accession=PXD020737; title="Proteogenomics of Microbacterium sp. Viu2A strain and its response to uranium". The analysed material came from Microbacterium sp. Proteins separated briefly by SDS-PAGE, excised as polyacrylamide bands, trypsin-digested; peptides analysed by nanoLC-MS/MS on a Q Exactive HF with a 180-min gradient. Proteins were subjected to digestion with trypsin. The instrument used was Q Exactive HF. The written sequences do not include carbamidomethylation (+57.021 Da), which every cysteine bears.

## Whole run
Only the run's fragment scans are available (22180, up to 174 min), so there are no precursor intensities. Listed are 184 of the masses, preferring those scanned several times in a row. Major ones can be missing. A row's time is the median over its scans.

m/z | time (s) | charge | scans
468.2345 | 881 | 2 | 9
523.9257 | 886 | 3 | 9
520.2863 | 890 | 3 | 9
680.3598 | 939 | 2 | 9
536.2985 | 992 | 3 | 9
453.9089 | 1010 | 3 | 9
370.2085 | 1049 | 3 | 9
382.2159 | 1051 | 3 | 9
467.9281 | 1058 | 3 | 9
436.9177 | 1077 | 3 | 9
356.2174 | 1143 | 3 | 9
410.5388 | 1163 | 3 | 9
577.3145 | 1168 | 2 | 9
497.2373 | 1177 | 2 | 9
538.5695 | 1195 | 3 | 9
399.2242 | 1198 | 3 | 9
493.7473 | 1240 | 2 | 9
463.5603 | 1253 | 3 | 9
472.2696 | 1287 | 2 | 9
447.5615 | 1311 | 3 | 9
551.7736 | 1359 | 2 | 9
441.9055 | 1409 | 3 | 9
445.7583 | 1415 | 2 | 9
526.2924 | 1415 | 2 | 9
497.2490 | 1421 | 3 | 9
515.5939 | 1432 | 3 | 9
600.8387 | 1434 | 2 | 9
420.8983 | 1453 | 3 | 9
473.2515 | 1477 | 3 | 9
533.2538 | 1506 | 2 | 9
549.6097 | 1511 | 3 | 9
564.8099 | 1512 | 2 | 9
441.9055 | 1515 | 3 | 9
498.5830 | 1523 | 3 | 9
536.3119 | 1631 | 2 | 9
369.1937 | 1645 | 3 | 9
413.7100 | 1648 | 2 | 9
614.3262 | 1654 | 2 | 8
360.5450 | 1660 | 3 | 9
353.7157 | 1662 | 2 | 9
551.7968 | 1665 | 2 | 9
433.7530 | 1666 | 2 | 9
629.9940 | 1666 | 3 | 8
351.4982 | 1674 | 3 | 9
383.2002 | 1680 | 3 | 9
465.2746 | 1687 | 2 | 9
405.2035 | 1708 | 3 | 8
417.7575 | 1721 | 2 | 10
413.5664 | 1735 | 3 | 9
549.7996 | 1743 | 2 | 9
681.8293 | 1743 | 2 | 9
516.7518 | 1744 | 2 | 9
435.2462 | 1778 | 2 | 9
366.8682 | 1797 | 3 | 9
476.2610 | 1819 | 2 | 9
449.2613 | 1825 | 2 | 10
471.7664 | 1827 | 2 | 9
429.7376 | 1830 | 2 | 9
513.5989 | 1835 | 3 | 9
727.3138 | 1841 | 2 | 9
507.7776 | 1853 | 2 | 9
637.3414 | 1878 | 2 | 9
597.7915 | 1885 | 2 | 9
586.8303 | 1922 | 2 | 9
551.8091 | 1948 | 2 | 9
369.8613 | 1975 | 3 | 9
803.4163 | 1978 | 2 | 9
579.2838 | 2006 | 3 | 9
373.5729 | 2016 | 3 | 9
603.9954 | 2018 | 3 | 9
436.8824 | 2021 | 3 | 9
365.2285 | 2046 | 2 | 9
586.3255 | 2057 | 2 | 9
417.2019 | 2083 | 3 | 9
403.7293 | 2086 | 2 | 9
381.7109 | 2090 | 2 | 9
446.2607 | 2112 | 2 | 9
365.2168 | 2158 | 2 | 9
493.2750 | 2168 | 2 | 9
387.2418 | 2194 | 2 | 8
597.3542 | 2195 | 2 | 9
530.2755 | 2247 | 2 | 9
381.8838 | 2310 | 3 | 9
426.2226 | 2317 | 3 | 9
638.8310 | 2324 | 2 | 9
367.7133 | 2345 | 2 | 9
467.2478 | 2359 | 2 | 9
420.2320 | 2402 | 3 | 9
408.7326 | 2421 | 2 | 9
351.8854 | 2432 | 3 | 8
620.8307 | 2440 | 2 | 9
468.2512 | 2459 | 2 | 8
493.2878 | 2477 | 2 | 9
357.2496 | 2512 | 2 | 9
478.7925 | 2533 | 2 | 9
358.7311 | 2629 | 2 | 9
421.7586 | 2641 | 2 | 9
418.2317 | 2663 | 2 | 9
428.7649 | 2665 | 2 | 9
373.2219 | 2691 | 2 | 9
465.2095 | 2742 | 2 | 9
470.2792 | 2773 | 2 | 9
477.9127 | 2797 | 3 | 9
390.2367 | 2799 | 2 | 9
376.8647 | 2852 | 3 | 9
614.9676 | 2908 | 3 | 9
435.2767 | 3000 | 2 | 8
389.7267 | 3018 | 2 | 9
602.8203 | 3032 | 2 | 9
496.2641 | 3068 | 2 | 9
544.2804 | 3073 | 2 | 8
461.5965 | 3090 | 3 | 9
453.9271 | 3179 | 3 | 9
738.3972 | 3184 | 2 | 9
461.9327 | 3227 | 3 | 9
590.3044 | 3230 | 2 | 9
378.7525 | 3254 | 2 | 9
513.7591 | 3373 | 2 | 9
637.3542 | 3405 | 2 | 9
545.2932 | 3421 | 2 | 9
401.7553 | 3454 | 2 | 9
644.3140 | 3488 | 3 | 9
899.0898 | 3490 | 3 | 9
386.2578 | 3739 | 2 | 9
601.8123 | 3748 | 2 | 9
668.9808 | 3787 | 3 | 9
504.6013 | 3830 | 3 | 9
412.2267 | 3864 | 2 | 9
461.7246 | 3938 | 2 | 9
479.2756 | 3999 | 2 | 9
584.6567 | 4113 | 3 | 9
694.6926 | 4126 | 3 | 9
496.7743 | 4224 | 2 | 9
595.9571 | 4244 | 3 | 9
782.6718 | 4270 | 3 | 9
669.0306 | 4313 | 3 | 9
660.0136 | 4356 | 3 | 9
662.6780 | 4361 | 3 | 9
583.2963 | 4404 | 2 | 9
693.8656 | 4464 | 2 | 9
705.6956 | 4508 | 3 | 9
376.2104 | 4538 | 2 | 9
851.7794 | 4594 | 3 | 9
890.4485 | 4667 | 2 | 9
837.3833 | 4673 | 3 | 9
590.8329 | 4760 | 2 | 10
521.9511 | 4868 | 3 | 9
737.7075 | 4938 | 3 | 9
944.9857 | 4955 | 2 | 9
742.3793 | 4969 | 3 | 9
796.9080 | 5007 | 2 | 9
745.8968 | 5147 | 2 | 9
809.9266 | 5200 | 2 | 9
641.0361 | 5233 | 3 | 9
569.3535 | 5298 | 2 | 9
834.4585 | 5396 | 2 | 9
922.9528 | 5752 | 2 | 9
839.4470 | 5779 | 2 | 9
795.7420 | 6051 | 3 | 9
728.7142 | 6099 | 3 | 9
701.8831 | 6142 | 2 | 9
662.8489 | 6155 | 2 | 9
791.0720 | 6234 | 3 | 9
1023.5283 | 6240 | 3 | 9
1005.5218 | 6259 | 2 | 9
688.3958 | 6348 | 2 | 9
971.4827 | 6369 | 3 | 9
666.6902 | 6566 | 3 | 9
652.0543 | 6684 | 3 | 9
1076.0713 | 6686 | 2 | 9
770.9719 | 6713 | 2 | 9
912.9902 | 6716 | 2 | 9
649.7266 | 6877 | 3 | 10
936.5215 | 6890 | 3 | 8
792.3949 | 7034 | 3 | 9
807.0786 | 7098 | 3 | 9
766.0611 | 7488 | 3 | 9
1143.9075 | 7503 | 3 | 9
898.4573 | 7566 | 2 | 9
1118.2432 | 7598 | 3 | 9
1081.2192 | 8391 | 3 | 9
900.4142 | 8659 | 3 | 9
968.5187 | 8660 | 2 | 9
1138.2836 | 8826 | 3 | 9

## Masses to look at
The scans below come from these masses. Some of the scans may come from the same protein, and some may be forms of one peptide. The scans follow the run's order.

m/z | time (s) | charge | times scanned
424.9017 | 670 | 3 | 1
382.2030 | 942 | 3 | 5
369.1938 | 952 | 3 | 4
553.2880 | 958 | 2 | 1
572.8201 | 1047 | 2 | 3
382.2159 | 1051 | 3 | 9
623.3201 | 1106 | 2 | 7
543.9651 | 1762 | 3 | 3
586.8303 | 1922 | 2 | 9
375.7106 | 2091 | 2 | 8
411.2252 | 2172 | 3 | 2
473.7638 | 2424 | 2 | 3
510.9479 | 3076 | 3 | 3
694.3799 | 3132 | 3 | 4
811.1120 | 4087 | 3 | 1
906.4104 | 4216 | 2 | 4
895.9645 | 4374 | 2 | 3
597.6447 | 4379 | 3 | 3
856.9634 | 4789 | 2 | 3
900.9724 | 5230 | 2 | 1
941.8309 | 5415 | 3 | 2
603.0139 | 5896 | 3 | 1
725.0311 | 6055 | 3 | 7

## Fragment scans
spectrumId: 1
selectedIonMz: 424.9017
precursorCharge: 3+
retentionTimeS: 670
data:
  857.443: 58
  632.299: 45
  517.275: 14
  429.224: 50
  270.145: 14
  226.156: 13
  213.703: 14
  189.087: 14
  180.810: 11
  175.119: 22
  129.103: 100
Fragment ions:
175.12	y1 +R
517.28	y4 +NID
632.30	y5 +D
857.44	y7 +PK
429.22	y7(2+)
189.09	internal TS
226.16	internal PK
Rank 1: KTSVPKDNIDR [high]

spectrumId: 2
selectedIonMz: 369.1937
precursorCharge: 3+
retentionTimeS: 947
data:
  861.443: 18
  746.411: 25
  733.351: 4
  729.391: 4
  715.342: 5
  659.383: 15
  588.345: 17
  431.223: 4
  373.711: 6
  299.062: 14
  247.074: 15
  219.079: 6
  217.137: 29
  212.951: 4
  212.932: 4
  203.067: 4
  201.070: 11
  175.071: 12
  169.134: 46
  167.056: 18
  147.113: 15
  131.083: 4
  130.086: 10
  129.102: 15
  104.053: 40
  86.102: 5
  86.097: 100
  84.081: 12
Fragment ions:
147.11	y1 +K
588.35	y5
659.38	y6 +A
746.41	y7 +S
373.71	y7(2+)
861.44	y8 +D
431.22	y8(2+)
129.10	y1-H2O
130.09	y1-NH3
729.39	y7-NH3
217.14	a2
175.07	internal DS-CO
203.07	internal DS
219.08	internal MD-CO
247.07	internal MD
84.08	immonium K-NH3
86.10	immonium L/I
104.05	immonium M
Rank 1: IMDSAGRVEK [very high]

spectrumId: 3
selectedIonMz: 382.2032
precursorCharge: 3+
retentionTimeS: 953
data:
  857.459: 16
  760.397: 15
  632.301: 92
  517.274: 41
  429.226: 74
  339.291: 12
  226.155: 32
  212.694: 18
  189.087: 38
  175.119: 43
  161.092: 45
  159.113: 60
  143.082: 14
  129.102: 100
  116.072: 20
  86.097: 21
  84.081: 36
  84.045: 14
Against scan 1, this peptide measures about 128.10 Da lighter. The peaks in common include scan 1's y1, y4, y5 and y7(2+).
Fragment ions:
175.12	y1 +R
517.27	y4 +NID
632.30	y5 +D
760.40	y6 +K
429.23	y7(2+) +P
189.09	b2 +TS
161.09	a2
226.16	internal PK
84.08	immonium K-NH3
86.10	immonium L/I
Rank 1: TSVPKDNIDR [very high]

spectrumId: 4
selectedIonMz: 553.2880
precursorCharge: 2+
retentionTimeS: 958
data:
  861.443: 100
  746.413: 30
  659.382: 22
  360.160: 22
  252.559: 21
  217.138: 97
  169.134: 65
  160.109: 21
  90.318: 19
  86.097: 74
Same neutral mass as scan 2, at another charge and at about the same time. The peaks in common include scan 2's y6, y7 and y8.
Fragment ions:
659.38	y6
746.41	y7 +S
861.44	y8 +D
360.16	b3 +IMD
217.14	a2
86.10	immonium L/I
Rank 1: IMDSAGRVEK [high]

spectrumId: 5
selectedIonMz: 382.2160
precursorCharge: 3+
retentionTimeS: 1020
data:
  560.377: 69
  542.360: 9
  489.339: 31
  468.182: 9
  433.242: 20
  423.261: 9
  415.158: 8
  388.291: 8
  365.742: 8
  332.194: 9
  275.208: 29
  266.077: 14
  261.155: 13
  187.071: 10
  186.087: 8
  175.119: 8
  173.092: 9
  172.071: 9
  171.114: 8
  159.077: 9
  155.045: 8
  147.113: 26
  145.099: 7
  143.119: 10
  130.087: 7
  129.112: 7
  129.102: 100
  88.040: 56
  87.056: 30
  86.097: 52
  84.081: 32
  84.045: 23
Fragment ions:
147.11	y1 +K
275.21	y2 +K
388.29	y3 +L
489.34	y4 +T
560.38	y5 +A
365.74	y7(2+) +AV
423.26	y8(2+) +D
172.07	b2 +NG
415.16	b4 +QD
129.10	y1-H2O
130.09	y1-NH3
542.36	y5-H2O
155.05	b2-NH3
468.18	b5-H2O
87.06	a1
143.12	internal AV-CO
145.10	internal AT-CO
159.08	internal DA-CO
171.11	internal AV
173.09	internal AT
186.09	internal GQ
187.07	internal DA
84.05	immonium Q-NH3
84.08	immonium K-NH3
86.10	immonium L/I
88.04	immonium D
Rank 1: NGQDAVATLKK [very high]

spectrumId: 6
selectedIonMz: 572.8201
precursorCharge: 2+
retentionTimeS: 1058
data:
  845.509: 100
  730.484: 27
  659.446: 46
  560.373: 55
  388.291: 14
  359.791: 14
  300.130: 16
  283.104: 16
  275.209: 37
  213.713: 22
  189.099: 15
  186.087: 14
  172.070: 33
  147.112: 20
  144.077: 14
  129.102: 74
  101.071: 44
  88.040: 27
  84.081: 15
The same neutral mass as scan 5, at another charge. The peaks in common include scan 5's b2, y1, y2, y3 and y5.
Fragment ions:
147.11	y1 +K
275.21	y2 +K
388.29	y3 +L
560.37	y5 +AT
659.45	y6 +V
730.48	y7 +A
845.51	y8 +D
172.07	b2 +NG
300.13	b3 +Q
129.10	y1-H2O
283.10	b3-NH3
144.08	a2
186.09	internal GQ
84.08	immonium K-NH3
88.04	immonium D
101.07	immonium Q
Rank 1: NGQDAVATLKK [very high]

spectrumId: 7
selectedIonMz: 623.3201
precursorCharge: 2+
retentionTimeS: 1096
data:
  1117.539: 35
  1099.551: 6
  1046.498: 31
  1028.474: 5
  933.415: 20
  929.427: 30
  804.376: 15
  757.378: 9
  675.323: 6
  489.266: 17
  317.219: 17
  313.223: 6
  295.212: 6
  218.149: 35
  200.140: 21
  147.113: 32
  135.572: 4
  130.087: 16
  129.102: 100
Fragment ions:
147.11	y1 +K
218.15	y2 +A
317.22	y3 +V
489.27	y5 +GD
675.32	y7 +AD
804.38	y8 +E
933.42	y9 +E
1046.50	y10 +L
1117.54	y11 +A
200.14	b2 +KA
313.22	b3 +L
757.38	b7
929.43	b9 +GD
1028.47	b10 +V
129.10	y1-H2O
130.09	y1-NH3
295.21	b3-H2O
Rank 1: KALEEADGDVAK [very high]

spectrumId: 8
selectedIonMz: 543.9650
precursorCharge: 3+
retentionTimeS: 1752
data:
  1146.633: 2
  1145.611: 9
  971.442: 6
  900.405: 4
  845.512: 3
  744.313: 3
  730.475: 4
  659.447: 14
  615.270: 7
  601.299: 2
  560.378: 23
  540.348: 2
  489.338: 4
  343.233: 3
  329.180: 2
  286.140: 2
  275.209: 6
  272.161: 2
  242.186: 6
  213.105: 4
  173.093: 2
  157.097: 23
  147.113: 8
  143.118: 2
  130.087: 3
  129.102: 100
Relative to scan 5, this peptide measures about 485.25 Da heavier. Shared peaks include scan 5's y1, y2, y4 and y5. Moved by the same mass: scan 5's b4 to 900.41 (b9 here).
Fragment ions:
147.11	y1 +K
275.21	y2 +K
489.34	y4 +TL
560.38	y5 +A
659.45	y6 +V
730.48	y7 +A
845.51	y8 +D
1145.61	y11 +N[Deamidated]GQ
157.10	b2 +GV
286.14	b3 +E
900.41	b9
971.44	b10 +A
130.09	y1-NH3
129.10	a2
173.09	internal AT
242.19	internal LK
272.16	internal VAT
329.18	internal EAK
343.23	internal TLK
Rank 1: GVEAKN[Deamidated]GQDAVATLKK [high]

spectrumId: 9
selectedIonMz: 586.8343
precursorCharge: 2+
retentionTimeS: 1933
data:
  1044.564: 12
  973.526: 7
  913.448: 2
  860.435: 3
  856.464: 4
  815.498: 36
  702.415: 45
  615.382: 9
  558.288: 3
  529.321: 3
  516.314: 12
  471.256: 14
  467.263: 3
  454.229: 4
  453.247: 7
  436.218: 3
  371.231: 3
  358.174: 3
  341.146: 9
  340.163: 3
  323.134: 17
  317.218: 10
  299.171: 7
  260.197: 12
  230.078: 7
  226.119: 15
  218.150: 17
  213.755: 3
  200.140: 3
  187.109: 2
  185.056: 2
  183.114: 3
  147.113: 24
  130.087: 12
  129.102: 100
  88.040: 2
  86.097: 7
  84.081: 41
Fragment ions:
147.11	y1 +K
218.15	y2 +A
317.22	y3 +V
516.31	y5 +AQ
615.38	y6 +V
702.42	y7 +S
815.50	y8 +L
529.32	y10(2+) +NK
230.08	b2 +DN
358.17	b3 +K
471.26	b4 +L
558.29	b5 +S
129.10	y1-H2O
130.09	y1-NH3
200.14	y2-H2O
340.16	b3-H2O
341.15	b3-NH3
453.25	b4-H2O
454.23	b4-NH3
88.04	a1
187.11	internal SV
299.17	internal VAQ
371.23	internal LSVA
84.08	immonium K-NH3
86.10	immonium L/I
Rank 1: DNKLSVAQVAK [very high]

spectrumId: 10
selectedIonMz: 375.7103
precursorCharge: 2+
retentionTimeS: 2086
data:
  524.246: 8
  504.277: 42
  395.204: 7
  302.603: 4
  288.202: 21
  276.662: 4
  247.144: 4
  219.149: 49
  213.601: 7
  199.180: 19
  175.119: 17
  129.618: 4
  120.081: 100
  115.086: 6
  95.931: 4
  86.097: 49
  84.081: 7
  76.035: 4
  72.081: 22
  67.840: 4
Fragment ions:
504.28	y6
247.14	b2 +VF
219.15	a2
72.08	immonium V
84.08	immonium K-NH3
120.08	immonium F
Rank 1: VFGSAAAK [low]

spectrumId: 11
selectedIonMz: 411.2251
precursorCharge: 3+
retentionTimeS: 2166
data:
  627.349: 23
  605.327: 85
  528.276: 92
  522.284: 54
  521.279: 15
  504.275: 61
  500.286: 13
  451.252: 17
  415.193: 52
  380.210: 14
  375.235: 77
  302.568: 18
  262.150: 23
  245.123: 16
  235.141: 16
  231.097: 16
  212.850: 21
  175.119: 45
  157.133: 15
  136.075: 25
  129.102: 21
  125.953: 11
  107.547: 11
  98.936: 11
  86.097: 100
Fragment ions:
175.12	y1 +R
262.15	y2 +S
375.24	y3 +I
504.28	y4 +E
605.33	y5 +T
415.19	b3 +ERE
528.28	b4 +I
627.35	b5 +V
245.12	y2-NH3
500.29	a4
231.10	internal TE
86.10	immonium L/I
Rank 1: EREIVTEISR [very high]

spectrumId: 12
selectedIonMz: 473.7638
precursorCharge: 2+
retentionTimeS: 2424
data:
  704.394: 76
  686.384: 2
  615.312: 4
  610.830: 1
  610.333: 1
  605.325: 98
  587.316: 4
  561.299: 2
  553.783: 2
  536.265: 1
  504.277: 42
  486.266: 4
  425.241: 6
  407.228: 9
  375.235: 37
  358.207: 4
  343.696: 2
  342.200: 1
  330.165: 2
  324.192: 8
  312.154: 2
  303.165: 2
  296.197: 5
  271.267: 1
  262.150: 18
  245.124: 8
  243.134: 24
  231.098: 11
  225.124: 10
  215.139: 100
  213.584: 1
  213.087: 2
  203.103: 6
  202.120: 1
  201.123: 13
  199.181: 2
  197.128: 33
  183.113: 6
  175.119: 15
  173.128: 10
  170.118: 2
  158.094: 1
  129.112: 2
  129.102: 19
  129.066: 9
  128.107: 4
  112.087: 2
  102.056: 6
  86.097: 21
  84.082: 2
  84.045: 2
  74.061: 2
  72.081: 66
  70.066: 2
Compared with scan 11, the neutral mass is about 285.14 Da lighter. Shared peaks include that scan's y1, y2, y3, y4 and y5. Moved by the same mass: scan 11's b4 to 243.13 (b2 here), b5 to 342.20 (b3 here).
Fragment ions:
175.12	y1 +R
262.15	y2 +S
375.24	y3 +I
504.28	y4 +E
605.33	y5 +T
303.17	y5(2+)
704.39	y6 +V
243.13	b2 +EI
342.20	b3 +V
158.09	y1-NH3
245.12	y2-NH3
358.21	y3-NH3
486.27	y4-H2O
587.32	y5-H2O
686.38	y6-H2O
343.70	y6-H2O(2+)
225.12	b2-H2O
324.19	b3-H2O
425.24	b4-H2O
102.06	a1
215.14	a2
173.13	internal VT-CO
183.11	internal VT-H2O
201.12	internal VT
203.10	internal TE-CO
213.09	internal TE-H2O
231.10	internal TE
312.15	internal VTE-H2O
330.17	internal VTE
72.08	immonium V
74.06	immonium T
84.05	immonium E-H2O
86.10	immonium L/I
112.09	immonium R-NH3
129.11	immonium R
Rank 1: EIVTEISR [very high]

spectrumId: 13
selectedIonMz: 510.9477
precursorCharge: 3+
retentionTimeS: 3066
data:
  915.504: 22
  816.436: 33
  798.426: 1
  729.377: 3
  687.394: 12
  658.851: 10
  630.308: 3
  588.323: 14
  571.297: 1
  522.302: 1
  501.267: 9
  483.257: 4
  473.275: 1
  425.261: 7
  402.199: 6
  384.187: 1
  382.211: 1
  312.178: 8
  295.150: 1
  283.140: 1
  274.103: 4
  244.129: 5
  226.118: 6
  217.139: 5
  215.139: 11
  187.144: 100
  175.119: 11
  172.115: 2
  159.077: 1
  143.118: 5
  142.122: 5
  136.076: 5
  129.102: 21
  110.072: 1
Fragment ions: no assignments
Rank 1: no peptide assigned

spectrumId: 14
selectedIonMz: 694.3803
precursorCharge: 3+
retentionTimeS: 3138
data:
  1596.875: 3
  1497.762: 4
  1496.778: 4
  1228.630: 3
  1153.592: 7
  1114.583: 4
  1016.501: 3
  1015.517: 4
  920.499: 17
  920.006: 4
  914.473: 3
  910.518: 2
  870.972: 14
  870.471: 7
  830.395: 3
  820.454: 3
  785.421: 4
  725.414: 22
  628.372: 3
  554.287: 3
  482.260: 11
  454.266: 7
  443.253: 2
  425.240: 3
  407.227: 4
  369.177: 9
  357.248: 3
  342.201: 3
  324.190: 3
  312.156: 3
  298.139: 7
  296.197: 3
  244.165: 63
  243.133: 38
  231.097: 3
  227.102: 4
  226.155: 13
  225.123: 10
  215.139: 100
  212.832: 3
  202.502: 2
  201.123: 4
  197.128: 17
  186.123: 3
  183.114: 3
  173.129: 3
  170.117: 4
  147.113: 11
Relative to scan 12, the neutral mass is about 1134.61 Da heavier. Recurring here: scan 12's b2 and b3. Moved by the same mass, divided by the ion's charge: that scan's y5(2+) to 870.47 (y16(2+) here).
Fragment ions:
147.11	y1 +K
244.17	y2 +P
357.25	y3 +L
628.37	y6 +EAA
725.41	y7 +P
910.52	y9 +GK
870.47	y16(2+)
920.01	y17(2+) +V
243.13	b2 +EI
342.20	b3 +V
443.25	b4 +T
1228.63	b11
226.16	y2-H2O
225.12	b2-H2O
324.19	b3-H2O
425.24	b4-H2O
554.29	b5-H2O
1153.59	b10-H2O
215.14	a2
173.13	internal VT-CO
183.11	internal VT-H2O
186.12	internal GK
201.12	internal VT
227.10	internal PE
231.10	internal TE
298.14	internal PEA
369.18	internal PEAA
482.26	internal PEAAL
870.97	y16(2+) iso1
Rank 1: EIVTEISRNEGKPEAALPK [very high]

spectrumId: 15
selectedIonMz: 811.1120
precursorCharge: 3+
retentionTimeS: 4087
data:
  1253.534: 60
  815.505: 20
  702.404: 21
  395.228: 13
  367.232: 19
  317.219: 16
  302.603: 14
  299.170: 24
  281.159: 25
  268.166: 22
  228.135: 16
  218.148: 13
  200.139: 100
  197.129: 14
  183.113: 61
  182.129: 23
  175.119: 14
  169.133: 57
Compared with scan 9, the neutral mass is about 1258.66 Da heavier. Recurring here: scan 9's y2, y3, y7 and y8.
Fragment ions:
218.15	y2 +AK
317.22	y3 +V
702.40	y7
815.51	y8 +L
228.14	b2 +QV
299.17	b3 +A
281.16	b3-H2O
395.23	b4-NH3
200.14	a2
Rank 1: QVALLEQDYAKDNKLSVAQVAK [high]

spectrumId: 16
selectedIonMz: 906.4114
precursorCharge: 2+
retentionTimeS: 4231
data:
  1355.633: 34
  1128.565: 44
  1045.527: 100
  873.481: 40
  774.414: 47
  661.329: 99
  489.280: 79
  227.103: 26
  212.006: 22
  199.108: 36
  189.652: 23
Fragment ions:
489.28	y4
661.33	y6 +GD
774.41	y7 +I
873.48	y8 +V
1045.53	y10 +GD
1355.63	y12 +YM[Oxidation]
199.11	b2 +TP
1128.57	y11-CH4SO
227.10	internal PE
Rank 1: TPEEYM[Oxidation]GDVIGDLNSR [high]

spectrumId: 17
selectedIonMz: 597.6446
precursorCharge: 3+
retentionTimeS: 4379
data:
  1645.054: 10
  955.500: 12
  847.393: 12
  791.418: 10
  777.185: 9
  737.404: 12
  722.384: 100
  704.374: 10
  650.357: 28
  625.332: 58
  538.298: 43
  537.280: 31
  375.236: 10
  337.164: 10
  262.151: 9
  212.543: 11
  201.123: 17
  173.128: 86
Fragment ions:
262.15	y2 +SR
375.24	y3 +L
538.30	y4 +Y
625.33	y5 +S
722.38	y6 +P
201.12	b2 +SI
537.28	b5 +AQH
650.36	b6 +I
955.50	b9 +SFA
704.37	y6-H2O
173.13	a2
337.16	internal AQH
Rank 1: SIAQHISFANPSYLSR [very high]

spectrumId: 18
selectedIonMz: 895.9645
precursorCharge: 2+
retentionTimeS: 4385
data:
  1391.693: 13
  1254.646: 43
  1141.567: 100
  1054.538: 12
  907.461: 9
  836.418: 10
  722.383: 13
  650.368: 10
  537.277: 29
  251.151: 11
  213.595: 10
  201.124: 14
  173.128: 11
Same neutral mass as scan 17, at another charge and at about the same time. Shared peaks include that scan's b2, b5, b6 and y6.
Fragment ions:
722.38	y6
836.42	y7 +N
907.46	y8 +A
1054.54	y9 +F
1141.57	y10 +S
1254.65	y11 +I
1391.69	y12 +H
201.12	b2 +SI
537.28	b5 +AQH
650.37	b6 +I
173.13	a2
251.15	internal HI
Rank 1: SIAQHISFANPSYLSR [very high]

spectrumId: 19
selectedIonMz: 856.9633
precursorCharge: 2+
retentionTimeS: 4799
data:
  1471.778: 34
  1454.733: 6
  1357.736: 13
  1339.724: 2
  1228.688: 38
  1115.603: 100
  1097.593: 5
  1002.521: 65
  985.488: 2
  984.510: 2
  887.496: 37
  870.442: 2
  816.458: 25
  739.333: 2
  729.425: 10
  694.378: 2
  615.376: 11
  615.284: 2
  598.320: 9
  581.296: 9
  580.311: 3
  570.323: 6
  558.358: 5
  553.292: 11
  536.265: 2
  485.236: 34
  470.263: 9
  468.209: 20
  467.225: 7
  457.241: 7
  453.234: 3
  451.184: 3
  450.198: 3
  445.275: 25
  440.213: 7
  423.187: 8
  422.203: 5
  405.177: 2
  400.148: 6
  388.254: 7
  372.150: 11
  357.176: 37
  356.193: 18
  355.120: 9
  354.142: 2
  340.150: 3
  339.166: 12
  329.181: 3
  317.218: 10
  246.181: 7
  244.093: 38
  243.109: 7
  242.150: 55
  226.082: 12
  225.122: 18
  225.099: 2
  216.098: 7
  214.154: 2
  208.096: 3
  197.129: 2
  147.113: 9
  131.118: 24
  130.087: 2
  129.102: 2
Fragment ions:
147.11	y1 +K
246.18	y2 +V
317.22	y3 +A
388.25	y4 +A
445.28	y5 +G
558.36	y6 +L
615.38	y7 +G
729.43	y8 +N
816.46	y9 +S
887.50	y10 +A
1002.52	y11 +D
1115.60	y12 +L
1228.69	y13 +I
1357.74	y14 +E
1471.78	y15 +N
242.15	b2 +LQ
356.19	b3 +N
485.24	b4 +E
598.32	b5 +I
129.10	y1-H2O
130.09	y1-NH3
985.49	y11-NH3
1097.59	y12-H2O
1339.72	y14-H2O
225.12	b2-NH3
339.17	b3-NH3
467.23	b4-H2O
468.21	b4-NH3
580.31	b5-H2O
581.30	b5-NH3
694.38	b6-NH3
214.15	a2
457.24	a4
570.32	a5
216.10	internal NE-CO
226.08	internal NE-H2O
243.11	internal QN
244.09	internal NE
354.14	internal QNE-H2O
357.18	internal NEI
372.15	internal QNE
470.26	internal NEIL
Rank 1: LQNEILDASNGLGAAVK [very high]

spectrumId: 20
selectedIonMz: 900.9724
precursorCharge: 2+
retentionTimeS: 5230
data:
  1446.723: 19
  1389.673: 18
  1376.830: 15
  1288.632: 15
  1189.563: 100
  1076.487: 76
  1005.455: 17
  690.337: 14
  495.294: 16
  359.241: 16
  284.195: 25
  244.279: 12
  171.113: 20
Fragment ions:
359.24	y3 +LAR
690.34	y6 +ESD
1005.46	y9 +EAD
1076.49	y10 +A
1189.56	y11 +I
1288.63	y12 +V
1389.67	y13 +T
1446.72	y14 +G
171.11	b2 +AV
284.20	b3 +L
495.29	b6-H2O
Rank 1: AVLAGTVIAEADESDLAR [very high]

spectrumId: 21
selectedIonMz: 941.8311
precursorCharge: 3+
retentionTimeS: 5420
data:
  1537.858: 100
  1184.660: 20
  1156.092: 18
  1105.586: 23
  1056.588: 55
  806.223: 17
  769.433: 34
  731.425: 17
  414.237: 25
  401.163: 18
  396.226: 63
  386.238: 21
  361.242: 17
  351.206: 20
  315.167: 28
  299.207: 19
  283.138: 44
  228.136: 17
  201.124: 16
Fragment ions: no assignments
Rank 1: unknown

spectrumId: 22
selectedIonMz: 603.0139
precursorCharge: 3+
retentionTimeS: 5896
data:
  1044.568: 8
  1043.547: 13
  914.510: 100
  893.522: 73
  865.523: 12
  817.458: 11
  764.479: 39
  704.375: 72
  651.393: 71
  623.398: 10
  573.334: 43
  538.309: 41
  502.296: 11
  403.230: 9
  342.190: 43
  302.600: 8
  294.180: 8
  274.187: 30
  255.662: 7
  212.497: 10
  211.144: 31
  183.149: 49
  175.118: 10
Fragment ions:
175.12	y1 +R
274.19	y2 +V
403.23	y3 +E
502.30	y4 +V
573.33	y5 +A
704.38	y6 +M
817.46	y7 +L
914.51	y8 +P
1043.55	y9 +E
342.19	b3 +RAN
538.31	b5 +PV
651.39	b6 +L
764.48	b7 +L
893.52	b8 +E
623.40	a6
865.52	a8
183.15	internal PL-CO
211.14	internal PL
Rank 1: RANPVLLEPLMAVEVR [very high]

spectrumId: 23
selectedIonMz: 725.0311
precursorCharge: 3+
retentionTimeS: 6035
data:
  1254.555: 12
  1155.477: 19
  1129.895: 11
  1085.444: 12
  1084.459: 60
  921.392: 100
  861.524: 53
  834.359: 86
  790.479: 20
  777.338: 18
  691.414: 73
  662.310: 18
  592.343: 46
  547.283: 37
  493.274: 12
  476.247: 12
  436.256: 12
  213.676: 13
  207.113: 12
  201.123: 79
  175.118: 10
Fragment ions:
175.12	y1 +R
476.25	y4 +ETA
547.28	y5 +A
662.31	y6 +D
777.34	y7 +D
834.36	y8 +G
921.39	y9 +S
1084.46	y10 +Y
1254.56	y12 +VA
201.12	a2
436.26	internal LPPQ
493.27	internal PPQIG
592.34	internal PPQIGV
Rank 1: DLPPQIGVVVAYSGDDAETAR [high]; DLPPQVGVVLAYSGDDAETAR [very low]
More than one sequence is compatible with the scan.

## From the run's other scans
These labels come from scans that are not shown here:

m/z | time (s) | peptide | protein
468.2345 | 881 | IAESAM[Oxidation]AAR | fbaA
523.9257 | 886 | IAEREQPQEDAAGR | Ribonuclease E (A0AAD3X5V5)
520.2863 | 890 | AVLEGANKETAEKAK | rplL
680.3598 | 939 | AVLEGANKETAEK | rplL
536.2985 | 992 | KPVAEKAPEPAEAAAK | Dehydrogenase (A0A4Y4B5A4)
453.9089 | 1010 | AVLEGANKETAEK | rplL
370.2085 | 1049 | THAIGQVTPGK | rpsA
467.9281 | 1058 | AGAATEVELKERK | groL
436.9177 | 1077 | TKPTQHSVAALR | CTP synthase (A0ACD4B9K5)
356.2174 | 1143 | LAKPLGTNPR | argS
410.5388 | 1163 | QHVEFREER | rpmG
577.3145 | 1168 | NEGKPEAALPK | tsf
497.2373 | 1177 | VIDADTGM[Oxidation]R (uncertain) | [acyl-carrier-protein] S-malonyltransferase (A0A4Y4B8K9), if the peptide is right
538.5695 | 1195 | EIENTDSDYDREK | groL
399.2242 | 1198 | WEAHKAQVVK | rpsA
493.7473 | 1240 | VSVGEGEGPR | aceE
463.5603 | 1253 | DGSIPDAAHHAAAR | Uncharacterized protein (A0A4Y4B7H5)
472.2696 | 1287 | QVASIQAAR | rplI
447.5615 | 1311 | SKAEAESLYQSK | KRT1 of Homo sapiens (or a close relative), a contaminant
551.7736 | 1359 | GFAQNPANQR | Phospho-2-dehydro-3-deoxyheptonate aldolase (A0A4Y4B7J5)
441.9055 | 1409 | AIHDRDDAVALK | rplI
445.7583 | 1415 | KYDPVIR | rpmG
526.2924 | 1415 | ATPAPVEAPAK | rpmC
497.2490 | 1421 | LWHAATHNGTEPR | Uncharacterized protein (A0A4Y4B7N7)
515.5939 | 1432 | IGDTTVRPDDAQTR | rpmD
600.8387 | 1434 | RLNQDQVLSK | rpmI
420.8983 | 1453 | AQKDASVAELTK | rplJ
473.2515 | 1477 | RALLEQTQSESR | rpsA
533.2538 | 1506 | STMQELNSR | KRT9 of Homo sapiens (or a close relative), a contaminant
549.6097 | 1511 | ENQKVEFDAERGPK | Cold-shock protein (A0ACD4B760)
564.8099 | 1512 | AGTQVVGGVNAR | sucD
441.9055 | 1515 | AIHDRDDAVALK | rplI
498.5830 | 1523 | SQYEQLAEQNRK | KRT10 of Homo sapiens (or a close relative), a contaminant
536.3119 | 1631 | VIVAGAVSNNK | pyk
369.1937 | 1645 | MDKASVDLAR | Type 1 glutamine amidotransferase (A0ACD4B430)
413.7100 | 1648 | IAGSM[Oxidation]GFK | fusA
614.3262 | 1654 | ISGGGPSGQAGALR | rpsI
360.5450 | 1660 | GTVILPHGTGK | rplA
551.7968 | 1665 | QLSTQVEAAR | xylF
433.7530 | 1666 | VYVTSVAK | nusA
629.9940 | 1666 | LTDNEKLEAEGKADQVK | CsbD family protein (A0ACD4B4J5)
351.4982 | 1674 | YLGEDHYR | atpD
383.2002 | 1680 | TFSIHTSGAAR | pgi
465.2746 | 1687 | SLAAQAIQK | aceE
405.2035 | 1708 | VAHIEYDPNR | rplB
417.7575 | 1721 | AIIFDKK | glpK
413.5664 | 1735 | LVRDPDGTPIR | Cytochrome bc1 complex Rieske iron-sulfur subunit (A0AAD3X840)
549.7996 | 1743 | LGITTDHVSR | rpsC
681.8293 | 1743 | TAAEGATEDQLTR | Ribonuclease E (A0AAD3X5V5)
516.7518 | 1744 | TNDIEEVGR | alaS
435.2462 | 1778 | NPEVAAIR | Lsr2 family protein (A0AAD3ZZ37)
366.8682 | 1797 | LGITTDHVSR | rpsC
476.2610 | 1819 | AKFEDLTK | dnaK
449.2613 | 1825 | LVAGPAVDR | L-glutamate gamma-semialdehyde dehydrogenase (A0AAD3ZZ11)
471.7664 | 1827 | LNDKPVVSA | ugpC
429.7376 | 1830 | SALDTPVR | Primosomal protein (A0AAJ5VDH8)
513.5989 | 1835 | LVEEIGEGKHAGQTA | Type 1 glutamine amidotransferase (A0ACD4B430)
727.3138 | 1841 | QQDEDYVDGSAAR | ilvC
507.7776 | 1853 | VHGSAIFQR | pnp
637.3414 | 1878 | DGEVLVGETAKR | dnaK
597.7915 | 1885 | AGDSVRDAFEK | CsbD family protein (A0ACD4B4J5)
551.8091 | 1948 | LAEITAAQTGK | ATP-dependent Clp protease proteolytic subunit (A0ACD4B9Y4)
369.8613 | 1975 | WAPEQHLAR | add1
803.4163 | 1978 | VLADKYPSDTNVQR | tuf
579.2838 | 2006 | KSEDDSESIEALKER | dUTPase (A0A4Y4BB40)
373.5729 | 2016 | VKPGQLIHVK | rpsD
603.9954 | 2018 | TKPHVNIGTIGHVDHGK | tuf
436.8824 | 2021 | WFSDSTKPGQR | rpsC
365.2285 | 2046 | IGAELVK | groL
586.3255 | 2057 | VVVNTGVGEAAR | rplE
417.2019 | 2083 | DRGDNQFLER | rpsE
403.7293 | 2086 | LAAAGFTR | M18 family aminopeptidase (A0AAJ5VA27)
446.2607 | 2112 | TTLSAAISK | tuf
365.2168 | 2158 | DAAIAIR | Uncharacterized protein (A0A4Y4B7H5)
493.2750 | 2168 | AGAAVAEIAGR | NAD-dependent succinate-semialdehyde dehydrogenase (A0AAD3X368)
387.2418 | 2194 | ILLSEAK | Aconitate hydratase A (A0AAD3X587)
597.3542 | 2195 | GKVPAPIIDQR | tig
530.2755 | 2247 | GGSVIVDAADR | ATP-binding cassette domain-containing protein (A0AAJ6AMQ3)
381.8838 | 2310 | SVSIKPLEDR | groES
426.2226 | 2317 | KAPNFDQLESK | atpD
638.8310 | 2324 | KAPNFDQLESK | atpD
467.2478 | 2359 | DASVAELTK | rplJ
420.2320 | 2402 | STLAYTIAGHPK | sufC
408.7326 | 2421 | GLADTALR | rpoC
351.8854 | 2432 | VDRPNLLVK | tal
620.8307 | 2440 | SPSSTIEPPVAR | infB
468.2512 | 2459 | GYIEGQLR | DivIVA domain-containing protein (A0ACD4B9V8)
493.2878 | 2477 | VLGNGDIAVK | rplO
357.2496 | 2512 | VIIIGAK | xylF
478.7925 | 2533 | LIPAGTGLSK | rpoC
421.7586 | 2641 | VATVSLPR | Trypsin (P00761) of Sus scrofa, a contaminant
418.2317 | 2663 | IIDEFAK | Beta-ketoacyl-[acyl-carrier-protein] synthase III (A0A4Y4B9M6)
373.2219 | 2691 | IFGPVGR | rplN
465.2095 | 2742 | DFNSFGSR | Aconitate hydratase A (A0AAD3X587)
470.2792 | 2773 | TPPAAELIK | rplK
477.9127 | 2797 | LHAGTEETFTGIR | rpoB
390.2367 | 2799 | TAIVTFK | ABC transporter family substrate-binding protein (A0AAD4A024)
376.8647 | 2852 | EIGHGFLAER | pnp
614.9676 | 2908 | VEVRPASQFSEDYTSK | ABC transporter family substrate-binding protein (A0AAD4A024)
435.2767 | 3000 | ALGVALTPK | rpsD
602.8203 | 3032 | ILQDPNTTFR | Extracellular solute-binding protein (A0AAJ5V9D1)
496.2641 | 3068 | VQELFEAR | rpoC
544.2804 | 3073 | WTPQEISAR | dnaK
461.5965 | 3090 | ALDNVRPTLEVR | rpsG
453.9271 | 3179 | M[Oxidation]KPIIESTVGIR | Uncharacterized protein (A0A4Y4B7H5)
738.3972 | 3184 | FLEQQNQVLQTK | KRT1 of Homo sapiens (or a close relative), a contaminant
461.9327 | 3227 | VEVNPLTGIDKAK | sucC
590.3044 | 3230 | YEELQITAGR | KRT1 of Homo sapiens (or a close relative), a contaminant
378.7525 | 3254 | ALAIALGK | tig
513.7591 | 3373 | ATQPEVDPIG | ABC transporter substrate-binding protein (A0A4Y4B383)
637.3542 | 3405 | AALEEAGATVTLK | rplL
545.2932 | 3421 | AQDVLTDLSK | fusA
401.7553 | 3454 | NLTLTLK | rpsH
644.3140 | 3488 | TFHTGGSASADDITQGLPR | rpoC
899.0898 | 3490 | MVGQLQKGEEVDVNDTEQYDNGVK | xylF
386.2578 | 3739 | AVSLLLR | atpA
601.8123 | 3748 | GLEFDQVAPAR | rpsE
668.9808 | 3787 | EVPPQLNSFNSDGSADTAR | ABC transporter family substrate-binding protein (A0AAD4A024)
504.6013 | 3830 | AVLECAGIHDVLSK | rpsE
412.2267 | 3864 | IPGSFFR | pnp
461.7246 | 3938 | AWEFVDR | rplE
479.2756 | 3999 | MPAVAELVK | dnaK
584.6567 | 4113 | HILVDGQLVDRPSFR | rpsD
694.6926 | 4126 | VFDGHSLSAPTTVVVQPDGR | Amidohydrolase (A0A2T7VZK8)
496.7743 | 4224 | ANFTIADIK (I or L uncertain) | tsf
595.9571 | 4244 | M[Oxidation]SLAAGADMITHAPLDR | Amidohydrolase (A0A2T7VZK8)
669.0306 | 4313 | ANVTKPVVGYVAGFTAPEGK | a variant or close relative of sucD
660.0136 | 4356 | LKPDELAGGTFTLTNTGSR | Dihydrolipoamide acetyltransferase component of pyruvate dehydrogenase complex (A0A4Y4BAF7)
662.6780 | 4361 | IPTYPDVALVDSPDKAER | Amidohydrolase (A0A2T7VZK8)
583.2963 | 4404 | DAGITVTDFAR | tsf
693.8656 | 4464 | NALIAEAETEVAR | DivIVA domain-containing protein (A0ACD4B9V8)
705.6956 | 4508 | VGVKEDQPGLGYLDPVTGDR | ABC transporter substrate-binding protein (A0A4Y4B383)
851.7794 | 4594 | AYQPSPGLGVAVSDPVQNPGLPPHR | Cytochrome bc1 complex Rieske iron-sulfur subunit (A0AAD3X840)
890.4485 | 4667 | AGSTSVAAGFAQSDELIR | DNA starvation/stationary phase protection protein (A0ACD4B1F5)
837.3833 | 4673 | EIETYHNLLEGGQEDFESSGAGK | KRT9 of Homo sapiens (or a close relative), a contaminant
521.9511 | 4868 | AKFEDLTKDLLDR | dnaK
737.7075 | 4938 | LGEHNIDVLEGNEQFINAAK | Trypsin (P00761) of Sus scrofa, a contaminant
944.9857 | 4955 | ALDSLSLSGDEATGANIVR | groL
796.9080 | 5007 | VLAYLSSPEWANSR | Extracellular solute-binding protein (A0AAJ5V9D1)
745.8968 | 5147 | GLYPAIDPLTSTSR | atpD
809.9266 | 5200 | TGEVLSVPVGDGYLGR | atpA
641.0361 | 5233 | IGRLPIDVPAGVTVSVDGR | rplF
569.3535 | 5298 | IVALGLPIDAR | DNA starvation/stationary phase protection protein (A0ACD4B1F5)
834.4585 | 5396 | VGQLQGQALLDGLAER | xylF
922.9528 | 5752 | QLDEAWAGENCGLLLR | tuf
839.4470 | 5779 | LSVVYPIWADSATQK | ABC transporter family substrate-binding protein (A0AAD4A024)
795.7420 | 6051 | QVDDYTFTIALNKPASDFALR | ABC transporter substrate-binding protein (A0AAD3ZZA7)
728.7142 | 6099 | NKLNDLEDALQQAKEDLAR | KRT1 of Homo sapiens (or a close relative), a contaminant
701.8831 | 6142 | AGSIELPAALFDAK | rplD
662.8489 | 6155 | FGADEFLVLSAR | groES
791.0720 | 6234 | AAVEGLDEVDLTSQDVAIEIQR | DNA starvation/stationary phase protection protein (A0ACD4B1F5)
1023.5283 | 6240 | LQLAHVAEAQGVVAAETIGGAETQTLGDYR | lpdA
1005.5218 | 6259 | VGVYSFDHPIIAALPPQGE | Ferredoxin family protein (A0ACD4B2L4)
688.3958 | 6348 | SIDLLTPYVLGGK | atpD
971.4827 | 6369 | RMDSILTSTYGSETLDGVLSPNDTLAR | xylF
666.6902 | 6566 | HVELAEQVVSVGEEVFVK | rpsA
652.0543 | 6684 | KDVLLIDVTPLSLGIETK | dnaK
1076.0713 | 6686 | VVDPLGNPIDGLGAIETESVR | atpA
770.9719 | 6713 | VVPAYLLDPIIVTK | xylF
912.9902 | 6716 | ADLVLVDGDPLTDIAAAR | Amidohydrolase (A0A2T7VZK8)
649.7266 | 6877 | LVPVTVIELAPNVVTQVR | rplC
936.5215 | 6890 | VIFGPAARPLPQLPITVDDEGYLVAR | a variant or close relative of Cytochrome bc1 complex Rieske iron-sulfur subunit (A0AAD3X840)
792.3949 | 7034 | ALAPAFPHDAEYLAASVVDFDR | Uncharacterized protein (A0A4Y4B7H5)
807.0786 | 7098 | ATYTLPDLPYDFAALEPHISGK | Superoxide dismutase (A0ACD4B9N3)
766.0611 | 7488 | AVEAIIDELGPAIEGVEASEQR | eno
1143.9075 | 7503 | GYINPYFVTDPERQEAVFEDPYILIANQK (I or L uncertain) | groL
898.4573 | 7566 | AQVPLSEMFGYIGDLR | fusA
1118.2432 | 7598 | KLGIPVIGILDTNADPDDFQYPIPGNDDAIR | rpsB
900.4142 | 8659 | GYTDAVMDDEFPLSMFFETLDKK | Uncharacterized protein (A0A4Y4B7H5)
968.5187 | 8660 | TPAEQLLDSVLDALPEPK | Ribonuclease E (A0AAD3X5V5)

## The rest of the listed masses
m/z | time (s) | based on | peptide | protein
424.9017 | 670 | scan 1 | KTSVPKDNIDR | Probable transcriptional regulatory protein F6W70_08635 (A0A4Y4BB00)
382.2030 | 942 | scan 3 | TSVPKDNIDR | Probable transcriptional regulatory protein F6W70_08635 (A0A4Y4BB00)
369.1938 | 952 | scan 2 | IMDSAGRVEK | rpmE2
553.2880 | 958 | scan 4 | IMDSAGRVEK | rpmE2
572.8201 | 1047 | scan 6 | NGQDAVATLKK | rpsG
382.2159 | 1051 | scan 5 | NGQDAVATLKK | rpsG
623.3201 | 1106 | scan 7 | KALEEADGDVAK | tsf
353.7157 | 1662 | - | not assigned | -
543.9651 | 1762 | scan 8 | GVEAKN[Deamidated]GQDAVATLKK | rpsG
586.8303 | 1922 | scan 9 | DNKLSVAQVAK | tsf
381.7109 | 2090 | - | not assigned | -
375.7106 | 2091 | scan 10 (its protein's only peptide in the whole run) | VFGSAAAK (uncertain) | CoA-disulfide reductase (A0A4Y4B769), if the peptide is right (rests on one peptide)
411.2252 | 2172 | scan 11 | EREIVTEISR | tsf
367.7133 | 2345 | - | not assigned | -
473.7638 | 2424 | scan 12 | EIVTEISR | tsf
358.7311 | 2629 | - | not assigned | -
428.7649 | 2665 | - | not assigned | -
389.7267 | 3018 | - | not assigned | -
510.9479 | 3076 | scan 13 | not assigned | -
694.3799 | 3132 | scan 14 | EIVTEISRNEGKPEAALPK | tsf
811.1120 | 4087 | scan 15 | QVALLEQDYAKDNKLSVAQVAK | tsf
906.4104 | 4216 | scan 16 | TPEEYM[Oxidation]GDVIGDLNSR | fusA
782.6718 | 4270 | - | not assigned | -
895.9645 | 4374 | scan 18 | SIAQHISFANPSYLSR | tsf
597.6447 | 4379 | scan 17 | SIAQHISFANPSYLSR | tsf
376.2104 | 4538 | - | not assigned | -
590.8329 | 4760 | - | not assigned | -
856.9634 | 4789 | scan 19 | LQNEILDASNGLGAAVK | rpsG
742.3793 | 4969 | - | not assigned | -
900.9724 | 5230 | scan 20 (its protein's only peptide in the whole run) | AVLAGTVIAEADESDLAR | DUF427 domain-containing protein (A0AAD3X1X7) (rests on one peptide)
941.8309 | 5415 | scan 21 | not assigned | -
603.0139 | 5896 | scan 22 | RANPVLLEPLMAVEVR | fusA
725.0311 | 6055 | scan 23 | DLPPQIGVVVAYSGDDAETAR | tsf
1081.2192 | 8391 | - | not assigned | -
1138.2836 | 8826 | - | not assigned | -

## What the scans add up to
- Scans 1 and 3: 2 peptides of Probable transcriptional regulatory protein F6W70_08635 (F6W70_08635, A0A4Y4BB00, Microbacterium maritypicum). These scans cover residues 58-68 of its 253 residues.
- Scans 5, 6, 8 and 19: 3 peptides of 30S ribosomal protein S7 (rpsG, A0ACD4B4C4, Microbacterium maritypicum). These scans cover residues 49-64 and 120-136 of its 156 residues.
- Scans 7, 9, 11, 12, 14, 15, 17, 18 and 23: 8 peptides of Translation elongation factor Ts (tsf, A0ACD4B1G6, Microbacterium maritypicum). These scans cover residues 25-36, 159-195, 206-226 and 238-259 of its 275 residues.
- Scans 16 and 22: 2 peptides of Elongation factor G (fusA, A0A4Y4B0X9, Microbacterium maritypicum). These scans cover residues 606-637 of its 704 residues.